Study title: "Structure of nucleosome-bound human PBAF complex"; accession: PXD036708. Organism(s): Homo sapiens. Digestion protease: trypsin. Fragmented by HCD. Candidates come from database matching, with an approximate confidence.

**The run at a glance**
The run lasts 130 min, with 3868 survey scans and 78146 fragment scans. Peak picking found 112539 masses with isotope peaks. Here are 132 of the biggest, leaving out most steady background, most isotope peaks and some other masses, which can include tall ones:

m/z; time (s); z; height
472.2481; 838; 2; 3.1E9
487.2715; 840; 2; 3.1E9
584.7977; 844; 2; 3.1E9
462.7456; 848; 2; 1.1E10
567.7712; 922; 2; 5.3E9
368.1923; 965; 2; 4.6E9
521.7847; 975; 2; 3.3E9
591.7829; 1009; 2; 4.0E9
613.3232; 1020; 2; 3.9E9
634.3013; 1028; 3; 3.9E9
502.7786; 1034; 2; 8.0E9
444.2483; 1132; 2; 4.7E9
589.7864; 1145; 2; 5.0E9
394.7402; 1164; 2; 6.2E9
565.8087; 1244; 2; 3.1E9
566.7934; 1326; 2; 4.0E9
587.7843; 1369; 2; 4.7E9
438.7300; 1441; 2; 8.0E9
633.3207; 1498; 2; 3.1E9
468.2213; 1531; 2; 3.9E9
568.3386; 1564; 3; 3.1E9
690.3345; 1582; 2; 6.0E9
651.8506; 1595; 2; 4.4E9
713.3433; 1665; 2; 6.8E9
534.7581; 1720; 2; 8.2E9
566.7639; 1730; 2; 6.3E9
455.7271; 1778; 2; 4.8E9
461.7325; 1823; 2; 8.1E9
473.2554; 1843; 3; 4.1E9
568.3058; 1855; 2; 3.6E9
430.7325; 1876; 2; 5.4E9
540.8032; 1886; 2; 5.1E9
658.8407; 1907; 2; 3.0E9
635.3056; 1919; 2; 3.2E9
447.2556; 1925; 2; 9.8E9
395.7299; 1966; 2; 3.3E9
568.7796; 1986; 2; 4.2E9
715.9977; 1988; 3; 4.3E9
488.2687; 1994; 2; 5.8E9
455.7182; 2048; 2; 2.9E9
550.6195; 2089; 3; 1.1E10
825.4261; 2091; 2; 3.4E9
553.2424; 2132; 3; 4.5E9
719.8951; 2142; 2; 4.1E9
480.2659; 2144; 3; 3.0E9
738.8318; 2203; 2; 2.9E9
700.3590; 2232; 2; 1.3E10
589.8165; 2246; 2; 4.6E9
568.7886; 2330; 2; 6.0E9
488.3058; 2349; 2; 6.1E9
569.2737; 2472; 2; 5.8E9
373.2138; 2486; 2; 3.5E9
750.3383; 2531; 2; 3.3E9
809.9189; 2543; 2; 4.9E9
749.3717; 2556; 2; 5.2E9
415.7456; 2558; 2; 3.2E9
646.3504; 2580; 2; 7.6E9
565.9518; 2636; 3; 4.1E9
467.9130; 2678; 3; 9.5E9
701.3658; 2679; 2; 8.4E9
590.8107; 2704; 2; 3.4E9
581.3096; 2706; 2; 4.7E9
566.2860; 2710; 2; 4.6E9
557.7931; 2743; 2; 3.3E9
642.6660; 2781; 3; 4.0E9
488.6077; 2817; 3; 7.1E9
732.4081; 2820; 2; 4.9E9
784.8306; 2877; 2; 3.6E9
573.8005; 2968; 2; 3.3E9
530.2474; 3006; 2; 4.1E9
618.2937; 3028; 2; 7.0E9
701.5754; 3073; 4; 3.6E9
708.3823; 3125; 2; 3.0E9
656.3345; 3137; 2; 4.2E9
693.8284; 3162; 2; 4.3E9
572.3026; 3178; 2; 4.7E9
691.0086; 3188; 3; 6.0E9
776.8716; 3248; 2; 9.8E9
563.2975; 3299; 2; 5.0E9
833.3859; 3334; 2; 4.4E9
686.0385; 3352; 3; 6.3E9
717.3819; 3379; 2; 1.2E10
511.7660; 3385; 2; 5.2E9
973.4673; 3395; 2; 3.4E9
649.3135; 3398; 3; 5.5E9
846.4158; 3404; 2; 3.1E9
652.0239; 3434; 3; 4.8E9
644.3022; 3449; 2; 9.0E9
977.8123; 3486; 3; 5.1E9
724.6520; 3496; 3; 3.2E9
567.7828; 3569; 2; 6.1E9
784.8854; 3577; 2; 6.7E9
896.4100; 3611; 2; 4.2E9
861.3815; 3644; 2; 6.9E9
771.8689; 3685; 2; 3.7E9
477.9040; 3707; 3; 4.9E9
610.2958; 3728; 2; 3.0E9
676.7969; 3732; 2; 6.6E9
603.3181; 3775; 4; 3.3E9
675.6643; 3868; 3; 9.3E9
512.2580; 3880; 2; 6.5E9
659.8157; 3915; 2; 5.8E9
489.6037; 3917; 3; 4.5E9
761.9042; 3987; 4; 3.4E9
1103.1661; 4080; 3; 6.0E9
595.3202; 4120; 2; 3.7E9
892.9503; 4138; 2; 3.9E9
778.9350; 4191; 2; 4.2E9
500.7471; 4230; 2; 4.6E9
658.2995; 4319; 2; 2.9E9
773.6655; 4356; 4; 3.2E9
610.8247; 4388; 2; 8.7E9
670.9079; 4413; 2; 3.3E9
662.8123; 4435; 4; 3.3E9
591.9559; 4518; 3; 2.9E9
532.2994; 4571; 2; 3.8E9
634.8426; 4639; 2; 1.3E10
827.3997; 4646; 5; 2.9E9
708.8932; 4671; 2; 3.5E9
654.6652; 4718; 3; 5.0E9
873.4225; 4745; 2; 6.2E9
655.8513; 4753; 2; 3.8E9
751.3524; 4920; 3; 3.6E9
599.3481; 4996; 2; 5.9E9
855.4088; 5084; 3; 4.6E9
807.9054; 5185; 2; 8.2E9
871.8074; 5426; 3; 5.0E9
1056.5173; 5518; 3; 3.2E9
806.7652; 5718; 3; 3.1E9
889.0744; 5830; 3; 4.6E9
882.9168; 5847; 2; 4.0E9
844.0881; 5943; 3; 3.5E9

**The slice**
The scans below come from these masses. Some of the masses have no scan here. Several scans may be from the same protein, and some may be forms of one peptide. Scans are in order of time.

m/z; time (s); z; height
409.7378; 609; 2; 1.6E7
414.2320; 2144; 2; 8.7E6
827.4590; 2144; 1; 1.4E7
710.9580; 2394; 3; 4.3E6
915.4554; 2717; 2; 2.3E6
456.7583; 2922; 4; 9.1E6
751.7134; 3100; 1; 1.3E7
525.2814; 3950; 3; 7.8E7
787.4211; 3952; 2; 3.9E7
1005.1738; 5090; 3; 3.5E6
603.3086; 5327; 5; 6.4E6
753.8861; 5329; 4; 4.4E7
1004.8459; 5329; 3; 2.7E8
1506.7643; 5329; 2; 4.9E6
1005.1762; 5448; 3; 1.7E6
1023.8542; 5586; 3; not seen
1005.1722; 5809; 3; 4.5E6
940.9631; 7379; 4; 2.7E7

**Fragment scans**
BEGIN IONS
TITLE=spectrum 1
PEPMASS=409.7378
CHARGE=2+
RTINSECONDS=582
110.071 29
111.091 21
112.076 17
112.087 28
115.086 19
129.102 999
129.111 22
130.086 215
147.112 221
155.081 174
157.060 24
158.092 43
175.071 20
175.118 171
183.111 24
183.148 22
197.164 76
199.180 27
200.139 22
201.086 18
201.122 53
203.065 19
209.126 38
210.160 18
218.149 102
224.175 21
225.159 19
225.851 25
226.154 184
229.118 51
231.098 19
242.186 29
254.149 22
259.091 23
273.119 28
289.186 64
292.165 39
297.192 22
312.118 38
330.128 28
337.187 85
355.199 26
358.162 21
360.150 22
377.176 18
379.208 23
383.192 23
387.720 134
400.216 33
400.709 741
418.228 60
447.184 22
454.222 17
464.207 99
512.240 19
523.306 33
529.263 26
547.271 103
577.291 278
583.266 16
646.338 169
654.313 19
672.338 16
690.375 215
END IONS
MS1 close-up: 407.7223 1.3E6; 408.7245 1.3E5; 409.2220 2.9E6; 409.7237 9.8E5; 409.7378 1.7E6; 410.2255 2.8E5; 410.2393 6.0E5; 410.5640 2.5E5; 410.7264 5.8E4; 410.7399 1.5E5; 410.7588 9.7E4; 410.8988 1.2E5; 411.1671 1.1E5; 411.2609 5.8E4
Candidate: KLLSSDR (fairly high); or KIISSDR (very low)
Protein: Importin subunit alpha-3 (KPNA4, O00629) (or a close relative)
Interpreted peaks, assuming the first: y(5) = 577.291, y(6) = 690.375, y(1) = 175.118, y(4) = 464.207, y(1)-17 = 158.092, b(2) = 242.186, y(2)-17 = 273.119, immonium R-17 = 112.087, y(4)-17 = 447.184, immonium R = 129.111, y(3)-17 = 360.150, b(2)-18 = 224.175, b(2)-17 = 225.159, y(3) = 377.176

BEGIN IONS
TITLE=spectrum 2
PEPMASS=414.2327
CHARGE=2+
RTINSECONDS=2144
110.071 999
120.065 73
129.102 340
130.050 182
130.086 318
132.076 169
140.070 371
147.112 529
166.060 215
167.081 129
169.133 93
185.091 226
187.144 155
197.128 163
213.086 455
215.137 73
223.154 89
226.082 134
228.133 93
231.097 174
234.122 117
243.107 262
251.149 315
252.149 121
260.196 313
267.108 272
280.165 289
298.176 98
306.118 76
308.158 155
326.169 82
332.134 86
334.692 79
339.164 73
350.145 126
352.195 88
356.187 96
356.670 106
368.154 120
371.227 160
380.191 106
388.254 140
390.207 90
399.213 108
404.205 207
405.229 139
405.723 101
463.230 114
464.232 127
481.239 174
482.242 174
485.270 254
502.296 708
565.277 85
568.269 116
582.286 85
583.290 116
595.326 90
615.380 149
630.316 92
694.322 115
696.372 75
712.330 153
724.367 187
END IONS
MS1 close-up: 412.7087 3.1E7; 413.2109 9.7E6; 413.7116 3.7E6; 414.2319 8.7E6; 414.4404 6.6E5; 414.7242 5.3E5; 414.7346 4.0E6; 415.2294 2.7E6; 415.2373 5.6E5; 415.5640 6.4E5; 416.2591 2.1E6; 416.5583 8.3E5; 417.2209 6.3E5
Candidate: (-17.03)-QTLNQLK (high)
Protein: CCR4-NOT transcription complex subunit 10 (CNOT10, Q9H9A5)
Interpreted peaks: y(4) = 502.296, y(1) = 147.112, b(2) = 213.086, y(1)-18 = 129.102, y(1)-17 = 130.086, y(2) = 260.196, y(4)-17 = 485.270, a(2) = 185.091, y(3)-17 = 371.227, b(3)-18 = 308.158, y(5) = 615.380, y(3) = 388.254, precursor-18^2+ = 405.229, b(5) = 568.269, precursor-17^2+ = 405.723, a(3) = 298.176, b(3) = 326.169

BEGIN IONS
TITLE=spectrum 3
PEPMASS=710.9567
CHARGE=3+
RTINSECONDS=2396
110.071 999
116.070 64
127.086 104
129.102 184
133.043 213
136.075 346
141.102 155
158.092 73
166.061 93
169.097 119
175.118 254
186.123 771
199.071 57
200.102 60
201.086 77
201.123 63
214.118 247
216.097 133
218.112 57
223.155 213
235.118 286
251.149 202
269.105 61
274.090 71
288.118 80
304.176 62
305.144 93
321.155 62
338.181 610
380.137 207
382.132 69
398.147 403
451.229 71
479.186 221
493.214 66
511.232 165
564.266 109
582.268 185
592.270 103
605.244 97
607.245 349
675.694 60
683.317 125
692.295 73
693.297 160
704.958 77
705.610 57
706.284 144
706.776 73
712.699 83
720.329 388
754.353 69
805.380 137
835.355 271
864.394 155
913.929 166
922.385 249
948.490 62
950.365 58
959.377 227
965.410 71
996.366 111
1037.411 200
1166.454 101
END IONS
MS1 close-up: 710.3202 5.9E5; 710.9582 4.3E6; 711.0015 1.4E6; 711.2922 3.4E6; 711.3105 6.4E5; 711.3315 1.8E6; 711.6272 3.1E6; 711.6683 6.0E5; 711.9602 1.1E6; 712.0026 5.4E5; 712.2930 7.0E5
Candidate: NVPHEDIC(+57.02)EDSDID(-18.01)GDYR (low); or NVPHEDIC(+57.02)EDSDIDGD(-18.01)YR (low)
Protein: Importin subunit alpha-3 (KPNA4, O00629)
Interpreted peaks, assuming the first: immonium H = 110.071, a(2) = 186.123, y(2) = 338.181, y(6) = 720.329, y(5) = 607.245, immonium Y = 136.075, internal-PH = 235.118, y(7) = 835.355, y(1) = 175.118, y(8) = 922.385, b(2) = 214.118, y(16)^2+ = 959.377, internal-PHED = 479.186, immonium C(cam) = 133.043, y(9) = 1037.411, b(7) = 805.380, internal-PHEDI = 592.270, y(10) = 1166.454, b(10)^2+ = 605.244, precursor-18^3+ = 704.958, y(1)-17 = 158.092, b(6) = 692.295, b(8) = 965.410, internal-HED = 382.132, y(2)-17 = 321.155, y(16)-18^2+ = 950.365

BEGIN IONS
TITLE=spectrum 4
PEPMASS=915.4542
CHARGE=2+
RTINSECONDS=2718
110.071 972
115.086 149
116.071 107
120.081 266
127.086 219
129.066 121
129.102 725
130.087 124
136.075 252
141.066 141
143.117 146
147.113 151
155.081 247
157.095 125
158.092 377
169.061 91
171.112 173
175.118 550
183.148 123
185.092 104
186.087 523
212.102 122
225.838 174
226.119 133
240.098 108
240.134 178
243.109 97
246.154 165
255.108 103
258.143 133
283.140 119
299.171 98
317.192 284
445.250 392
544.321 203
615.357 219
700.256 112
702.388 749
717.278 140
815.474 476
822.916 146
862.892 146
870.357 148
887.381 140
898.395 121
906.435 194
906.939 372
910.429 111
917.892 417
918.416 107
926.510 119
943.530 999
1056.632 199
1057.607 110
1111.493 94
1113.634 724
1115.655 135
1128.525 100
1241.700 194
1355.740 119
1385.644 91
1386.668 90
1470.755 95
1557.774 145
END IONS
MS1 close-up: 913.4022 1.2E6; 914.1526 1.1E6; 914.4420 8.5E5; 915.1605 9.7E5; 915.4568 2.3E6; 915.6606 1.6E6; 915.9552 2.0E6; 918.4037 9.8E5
Candidate: NASSDNQGIQLSAVQAAR (high)
Protein: Importin subunit alpha-3 (KPNA4, O00629)
Interpreted peaks: y(9) = 943.530, y(7) = 702.388, y(11) = 1113.634, y(1) = 175.118, b(2) = 186.087, y(8) = 815.474, y(4) = 445.250, a(2) = 158.092, precursor-17^2+ = 906.939, y(3) = 317.192, y(6) = 615.357, y(5) = 544.321, y(12) = 1241.700, internal-SAV-18 = 240.134, internal-GI = 171.112, y(2) = 246.154, b(9)-17 = 870.357, internal-GI-28 = 143.117, y(16)^2+ = 822.916, b(7) = 717.278, b(9) = 887.381, internal-SAV = 258.143, y(13) = 1355.740, y(9)-17 = 926.510, b(7)-17 = 700.256, b(3)-18 = 255.108, b(11) = 1128.525, internal-QGI = 299.171, internal-NQ = 243.109, y(14) = 1470.755, b(11)-17 = 1111.493, b(2)-17 = 169.061

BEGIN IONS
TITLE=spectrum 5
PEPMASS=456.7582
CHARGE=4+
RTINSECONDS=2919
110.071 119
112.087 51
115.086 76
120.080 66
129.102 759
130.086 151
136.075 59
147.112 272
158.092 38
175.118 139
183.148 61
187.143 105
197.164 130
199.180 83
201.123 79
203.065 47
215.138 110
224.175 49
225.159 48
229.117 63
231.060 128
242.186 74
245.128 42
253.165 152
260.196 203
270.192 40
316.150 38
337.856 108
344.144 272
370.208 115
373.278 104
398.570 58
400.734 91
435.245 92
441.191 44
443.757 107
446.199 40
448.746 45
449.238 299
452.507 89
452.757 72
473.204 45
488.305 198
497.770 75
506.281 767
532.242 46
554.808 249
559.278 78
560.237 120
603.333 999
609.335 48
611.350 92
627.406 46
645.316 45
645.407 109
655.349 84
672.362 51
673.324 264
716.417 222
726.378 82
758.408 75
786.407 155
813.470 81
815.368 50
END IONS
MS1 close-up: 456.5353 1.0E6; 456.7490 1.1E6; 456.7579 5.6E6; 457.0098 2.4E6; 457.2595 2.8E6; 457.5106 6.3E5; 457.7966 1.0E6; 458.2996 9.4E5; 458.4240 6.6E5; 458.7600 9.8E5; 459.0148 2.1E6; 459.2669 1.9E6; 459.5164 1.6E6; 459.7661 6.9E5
Candidate: KLLSSDRNPPIDDLIK (high)
Protein: Importin subunit alpha-3 (KPNA4, O00629) (or a close relative)
Interpreted peaks: y(5) = 603.333, b(9)^2+ = 506.281, y(1)-18 = 129.102, b(8)-17^2+ = 449.238, internal-IDD = 344.144, y(1) = 147.112, b(10)^2+ = 554.808, y(6) = 716.417, y(2) = 260.196, y(4) = 488.305, y(1)-17 = 130.086, internal-DD = 231.060, b(10)^3+ = 370.208, b(9)^3+ = 337.856, y(3)^2+ = 187.143, y(3) = 373.278, b(11)^2+ = 611.350, b(7)^2+ = 400.734, precursor-17^4+ = 452.507, b(13)^2+ = 726.378, y(7) = 813.470, internal-LS = 201.123, b(9)-17^2+ = 497.770, b(2) = 242.186, precursor-17^4+ iso1 = 452.757, internal-ID = 229.117, immonium R-17 = 112.087, b(2)-18 = 224.175, b(2)-17 = 225.159, internal-SD = 203.065, b(8)-18^2+ = 448.746, internal-SSDR = 446.199

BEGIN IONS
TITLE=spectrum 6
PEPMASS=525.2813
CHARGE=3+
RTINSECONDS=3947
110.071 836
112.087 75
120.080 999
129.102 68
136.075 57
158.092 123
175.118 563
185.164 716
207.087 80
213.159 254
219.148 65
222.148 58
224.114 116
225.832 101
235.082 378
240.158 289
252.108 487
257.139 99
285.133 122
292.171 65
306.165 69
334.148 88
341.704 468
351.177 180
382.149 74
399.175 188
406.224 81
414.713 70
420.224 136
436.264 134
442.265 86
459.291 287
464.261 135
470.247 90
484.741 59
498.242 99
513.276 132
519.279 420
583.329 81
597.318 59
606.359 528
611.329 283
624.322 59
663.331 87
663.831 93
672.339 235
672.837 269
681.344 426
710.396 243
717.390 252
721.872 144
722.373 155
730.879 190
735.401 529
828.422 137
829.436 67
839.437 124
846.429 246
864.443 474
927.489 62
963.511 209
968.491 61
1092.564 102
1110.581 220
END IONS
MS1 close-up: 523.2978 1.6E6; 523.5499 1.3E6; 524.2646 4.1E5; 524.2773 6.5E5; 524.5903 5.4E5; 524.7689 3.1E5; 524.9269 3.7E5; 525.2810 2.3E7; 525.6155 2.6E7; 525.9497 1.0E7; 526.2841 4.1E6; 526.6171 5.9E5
Candidate: LIHELEEERHLR (fairly high)
Protein: Nck-associated protein 5 (NCKAP5, O14513)
Interpreted peaks: immonium H = 110.071, y(1) = 175.118, b(6) = 735.401, b(5) = 606.359, b(7) = 864.443, precursor-18^3+ = 519.279, b(6)-18 = 717.390, b(7)-18 = 846.429, y(5) = 710.396, y(11)^2+ = 730.879, y(11)-17^2+ = 722.373, y(11)-18^2+ = 721.872, y(6)^2+ = 420.224, y(6) = 839.437, y(1)-17 = 158.092, immonium R-17 = 112.087, y(7) = 968.491, y(7)^2+ = 484.741

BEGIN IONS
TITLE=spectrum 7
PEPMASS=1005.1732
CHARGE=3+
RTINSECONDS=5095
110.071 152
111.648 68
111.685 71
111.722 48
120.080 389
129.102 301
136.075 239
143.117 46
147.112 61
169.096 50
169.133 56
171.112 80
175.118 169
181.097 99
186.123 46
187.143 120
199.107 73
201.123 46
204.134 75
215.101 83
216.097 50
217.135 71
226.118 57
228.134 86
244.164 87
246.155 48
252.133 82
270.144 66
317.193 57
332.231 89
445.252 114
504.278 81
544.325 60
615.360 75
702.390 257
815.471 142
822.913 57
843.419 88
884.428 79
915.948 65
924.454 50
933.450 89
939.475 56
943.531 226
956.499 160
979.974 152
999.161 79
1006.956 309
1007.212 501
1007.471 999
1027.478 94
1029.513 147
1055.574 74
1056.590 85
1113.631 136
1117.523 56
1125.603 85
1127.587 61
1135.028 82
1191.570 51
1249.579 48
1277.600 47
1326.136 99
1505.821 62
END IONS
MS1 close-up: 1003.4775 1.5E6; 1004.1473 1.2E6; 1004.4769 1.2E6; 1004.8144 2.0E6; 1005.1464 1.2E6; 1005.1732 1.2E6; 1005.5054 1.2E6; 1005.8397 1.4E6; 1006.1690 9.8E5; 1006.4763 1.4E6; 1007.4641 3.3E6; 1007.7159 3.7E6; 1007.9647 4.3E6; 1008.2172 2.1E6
Relative to scan 4, this peptide measures about 1183.60 Da heavier. Recurring here: scan 4's y(4), y(5), y(6), y(7), y(8), y(9), y(11) and y(16)^2+.
Candidate: VQNTSLEAIVQN(+0.98)ASSDNQGIQLSAVQAAR (low); or VQNTSLEAIVQNASSDN(+0.98)QGIQLSAVQAAR (very low); or VQNTSLEAIVQNASSDNQ(+0.98)GIQLSAVQAAR (very low)
Protein: Importin subunit alpha-3 (KPNA4, O00629)
Interpreted peaks, assuming the first: y(7) = 702.390, y(9) = 943.531, y(1) = 175.118, b(9) = 956.499, y(19)^2+ = 979.974, y(20)^2+ = 1029.513, y(8) = 815.471, y(11) = 1113.631, y(4) = 445.252, b(8) = 843.419, b(2) = 228.134, precursor-18^3+ = 999.161, y(6) = 615.360, b(10) = 1055.574, y(18)^2+ = 915.948, y(5) = 544.325, y(16)^2+ = 822.913, y(3) = 317.193, b(9)-17 = 939.475, y(2) = 246.155

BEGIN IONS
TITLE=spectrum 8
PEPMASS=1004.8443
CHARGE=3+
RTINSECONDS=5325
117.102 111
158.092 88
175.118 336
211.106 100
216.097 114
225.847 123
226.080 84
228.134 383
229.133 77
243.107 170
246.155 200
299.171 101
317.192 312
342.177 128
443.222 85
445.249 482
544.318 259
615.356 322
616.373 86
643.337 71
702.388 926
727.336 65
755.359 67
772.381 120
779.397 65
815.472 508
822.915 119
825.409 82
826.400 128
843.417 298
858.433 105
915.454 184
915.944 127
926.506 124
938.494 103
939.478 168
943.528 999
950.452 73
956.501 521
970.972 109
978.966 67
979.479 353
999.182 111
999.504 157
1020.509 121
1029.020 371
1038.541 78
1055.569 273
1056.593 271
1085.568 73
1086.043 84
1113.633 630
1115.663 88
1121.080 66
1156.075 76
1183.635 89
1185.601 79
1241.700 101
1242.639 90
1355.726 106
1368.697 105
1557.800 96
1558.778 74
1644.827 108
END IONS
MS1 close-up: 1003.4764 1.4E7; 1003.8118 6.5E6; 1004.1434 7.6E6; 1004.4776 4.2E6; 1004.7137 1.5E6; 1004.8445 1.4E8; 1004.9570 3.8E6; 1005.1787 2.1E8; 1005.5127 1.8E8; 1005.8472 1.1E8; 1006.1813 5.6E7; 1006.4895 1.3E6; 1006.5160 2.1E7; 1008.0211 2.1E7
Against scan 4, the neutral mass is about 1182.62 Da heavier. Shared peaks include that scan's y(6), y(7), y(8), y(9), y(11), y(12), y(13) and y(16)^2+. Moved by the same mass: that scan's b(2) to 1368.697 (b(13) here).
Candidate: VQNTSLEAIVQNASSDNQGIQLSAVQAAR (high)
Protein: Importin subunit alpha-3 (KPNA4, O00629)
Interpreted peaks: y(9) = 943.528, y(7) = 702.388, y(11) = 1113.633, b(9) = 956.501, y(8) = 815.472, y(4) = 445.249, b(2) = 228.134, y(20)^2+ = 1029.020, y(19)^2+ = 979.479, y(1) = 175.118, y(6) = 615.356, y(3) = 317.192, b(8) = 843.417, b(10) = 1055.569, y(5) = 544.318, y(2) = 246.155, y(18)^2+ = 915.454, internal-QN = 243.107, b(9)-17 = 939.478, b(3) = 342.177, y(9)-17 = 926.506, y(20)-17^2+ = 1020.509, b(7) = 772.381, y(16)^2+ = 822.915, internal-NT = 216.097, y(19)-17^2+ = 970.972, y(16) = 1644.827, y(13) = 1355.726, y(17)^2+ = 858.433, b(13) = 1368.697, b(9)-18 = 938.494, y(12) = 1241.700, internal-QGI = 299.171, b(2)-17 = 211.106, y(15) = 1557.800, b(11) = 1183.635, y(1)-17 = 158.092, b(4) = 443.222, b(8)-18 = 825.409, y(23)^2+ = 1185.601, b(10)-17 = 1038.541, y(21)^2+ = 1085.568, b(6) = 643.337, b(7)-17 = 755.359, y(22)^2+ = 1121.080, y(15)^2+ = 779.397

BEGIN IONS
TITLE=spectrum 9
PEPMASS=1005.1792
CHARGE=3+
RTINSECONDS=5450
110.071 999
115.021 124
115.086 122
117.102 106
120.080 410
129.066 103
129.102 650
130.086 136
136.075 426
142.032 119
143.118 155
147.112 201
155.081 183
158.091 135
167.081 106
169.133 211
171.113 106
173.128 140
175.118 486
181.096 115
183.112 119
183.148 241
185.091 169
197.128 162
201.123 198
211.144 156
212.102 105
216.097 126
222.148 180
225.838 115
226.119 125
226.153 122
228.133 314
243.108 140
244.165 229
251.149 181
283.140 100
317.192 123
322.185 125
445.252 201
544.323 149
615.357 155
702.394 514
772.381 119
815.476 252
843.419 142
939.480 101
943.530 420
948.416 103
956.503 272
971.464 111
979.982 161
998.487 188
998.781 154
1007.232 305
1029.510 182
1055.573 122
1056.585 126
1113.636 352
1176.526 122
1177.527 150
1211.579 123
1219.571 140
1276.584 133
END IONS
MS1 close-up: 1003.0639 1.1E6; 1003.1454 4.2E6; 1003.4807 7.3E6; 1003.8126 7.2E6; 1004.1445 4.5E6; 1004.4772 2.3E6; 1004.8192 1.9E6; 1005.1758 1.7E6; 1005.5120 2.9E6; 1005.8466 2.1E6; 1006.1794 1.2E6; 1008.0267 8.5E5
Candidate: VQNTSLEAIVQNASSDNQGIQLSAVQAAR via the M+1 peak (medium); or VQNTSLEAIVQN(+0.98)ASSDNQGIQLSAVQAAR (very low); or VQNTSLEAIVQNASSDN(+0.98)QGIQLSAVQAAR (very low)
Protein: Importin subunit alpha-3 (KPNA4, O00629)
Interpreted peaks, assuming the first: y(7) = 702.394, y(1) = 175.118, y(9) = 943.530, y(11) = 1113.636, b(2) = 228.133, b(9) = 956.503, y(8) = 815.476, y(4) = 445.252, y(6) = 615.357, y(5) = 544.323, b(8) = 843.419, y(1)-17 = 158.091, b(10) iso1 = 1056.585, y(3) = 317.192, b(10) = 1055.573, b(7) = 772.381, b(9)-17 = 939.480

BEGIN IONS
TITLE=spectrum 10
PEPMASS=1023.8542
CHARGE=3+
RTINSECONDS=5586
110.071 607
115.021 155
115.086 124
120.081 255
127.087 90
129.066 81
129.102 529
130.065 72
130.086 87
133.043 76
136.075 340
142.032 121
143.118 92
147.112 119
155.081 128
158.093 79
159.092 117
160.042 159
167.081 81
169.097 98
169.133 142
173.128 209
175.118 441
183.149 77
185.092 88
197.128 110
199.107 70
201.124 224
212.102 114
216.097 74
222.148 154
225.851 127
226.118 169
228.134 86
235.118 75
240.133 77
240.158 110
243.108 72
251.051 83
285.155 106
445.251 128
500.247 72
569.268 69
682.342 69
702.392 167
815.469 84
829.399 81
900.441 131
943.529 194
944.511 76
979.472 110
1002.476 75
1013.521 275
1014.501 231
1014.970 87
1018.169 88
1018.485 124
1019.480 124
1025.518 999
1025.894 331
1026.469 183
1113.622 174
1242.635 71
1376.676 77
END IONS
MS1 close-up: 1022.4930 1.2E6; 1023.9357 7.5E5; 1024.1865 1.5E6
Candidate: (+57.02)-VQNTSLEAIVQNASSDNQGIQLSAVQAAR (very low)
Protein: Importin subunit alpha-3 (KPNA4, O00629), if the peptide is right
Interpreted peaks: a(1) = 129.102, y(1) = 175.118, b(9) = 1013.521, y(9) = 943.529, y(11) = 1113.622, y(7) = 702.392, b(8) = 900.441, y(4) = 445.251, y(19)^2+ = 979.472, b(2) = 285.155, precursor-17^3+ = 1018.169, y(8) = 815.469, b(7) = 829.399, y(1)-17 = 158.093, b(4) = 500.247, b(6)-18 = 682.342, b(5)-18 = 569.268

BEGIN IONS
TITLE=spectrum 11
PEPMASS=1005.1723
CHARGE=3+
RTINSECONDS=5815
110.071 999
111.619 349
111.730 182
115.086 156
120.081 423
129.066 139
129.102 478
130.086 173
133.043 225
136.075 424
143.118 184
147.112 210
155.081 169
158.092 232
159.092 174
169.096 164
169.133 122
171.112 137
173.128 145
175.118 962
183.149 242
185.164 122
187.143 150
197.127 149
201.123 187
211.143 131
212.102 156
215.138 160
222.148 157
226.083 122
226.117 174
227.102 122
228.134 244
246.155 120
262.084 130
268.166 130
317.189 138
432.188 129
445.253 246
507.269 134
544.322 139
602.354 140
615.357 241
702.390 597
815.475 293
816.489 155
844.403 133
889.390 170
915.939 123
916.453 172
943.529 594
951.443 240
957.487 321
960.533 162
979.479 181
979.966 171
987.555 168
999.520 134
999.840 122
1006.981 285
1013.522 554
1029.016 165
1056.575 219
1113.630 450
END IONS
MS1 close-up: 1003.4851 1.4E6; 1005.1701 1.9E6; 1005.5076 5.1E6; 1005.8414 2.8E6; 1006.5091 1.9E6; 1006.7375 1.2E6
Relative to scan 8, this peptide measures about 0.98 Da heavier. Recurring here: that scan's y(5), y(6), y(7), y(8), y(9), y(11), y(19)^2+ and y(20)^2+. Shifted by that mass: that scan's b(8) to 844.403, b(9) to 957.487, b(10) to 1056.575.
Candidate: VQN(+0.98)TSLEAIVQNASSDNQGIQLSAVQAAR (fairly high)
Protein: Importin subunit alpha-3 (KPNA4, O00629)
Interpreted peaks: y(1) = 175.118, y(7) = 702.390, y(9) = 943.529, y(11) = 1113.630, b(9) = 957.487, y(8) = 815.475, y(4) = 445.253, b(2) = 228.134, y(6) = 615.357, y(1)-17 = 158.092, b(10) = 1056.575, y(19)^2+ = 979.479, y(20)^2+ = 1029.016, y(5) = 544.322, y(3) = 317.189, b(8) = 844.403, y(2) = 246.155

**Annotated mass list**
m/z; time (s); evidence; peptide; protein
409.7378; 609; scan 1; KLLSSDR; KPNA4 (or a close relative)
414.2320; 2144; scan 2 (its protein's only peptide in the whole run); (-17.03)-QTLNQLK; CNOT10 (rests on one peptide)
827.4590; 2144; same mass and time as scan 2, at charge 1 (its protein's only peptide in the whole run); (-17.03)-QTLNQLK; CNOT10 (rests on one peptide)
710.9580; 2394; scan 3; NVPHEDIC(+57.02)EDSDID(-18.01)GDYR (site uncertain); KPNA4
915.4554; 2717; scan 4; NASSDNQGIQLSAVQAAR; KPNA4
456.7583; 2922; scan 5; KLLSSDRNPPIDDLIK; KPNA4 (or a close relative)
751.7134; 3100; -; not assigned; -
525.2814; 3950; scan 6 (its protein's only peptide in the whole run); LIHELEEERHLR; NCKAP5 (rests on one peptide)
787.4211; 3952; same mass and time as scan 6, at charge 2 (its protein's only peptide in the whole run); LIHELEEERHLR; NCKAP5 (rests on one peptide)
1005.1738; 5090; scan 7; VQNTSLEAIVQN(+0.98)ASSDNQGIQLSAVQAAR (site uncertain); KPNA4
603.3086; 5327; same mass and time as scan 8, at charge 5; VQNTSLEAIVQNASSDNQGIQLSAVQAAR; KPNA4
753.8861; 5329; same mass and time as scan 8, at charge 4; VQNTSLEAIVQNASSDNQGIQLSAVQAAR; KPNA4
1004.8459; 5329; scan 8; VQNTSLEAIVQNASSDNQGIQLSAVQAAR; KPNA4
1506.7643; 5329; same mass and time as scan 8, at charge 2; VQNTSLEAIVQNASSDNQGIQLSAVQAAR; KPNA4
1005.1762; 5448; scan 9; VQNTSLEAIVQNASSDNQGIQLSAVQAAR via the M+1 peak (modification uncertain); KPNA4
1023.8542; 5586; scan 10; (+57.02)-VQNTSLEAIVQNASSDNQGIQLSAVQAAR (only a guess); KPNA4, if the peptide is right
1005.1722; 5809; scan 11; VQN(+0.98)TSLEAIVQNASSDNQGIQLSAVQAAR; KPNA4
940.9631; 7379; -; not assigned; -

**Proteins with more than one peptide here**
- Scans 1, 3, 4, 5, 7, 8, 9 and 11: 5 peptides of Importin subunit alpha-3 (KPNA4, O00629). These scans cover residues 50-112 of its 521 residues. 2 of the peptides could also come from a close relative. Scan 10 may belong here too.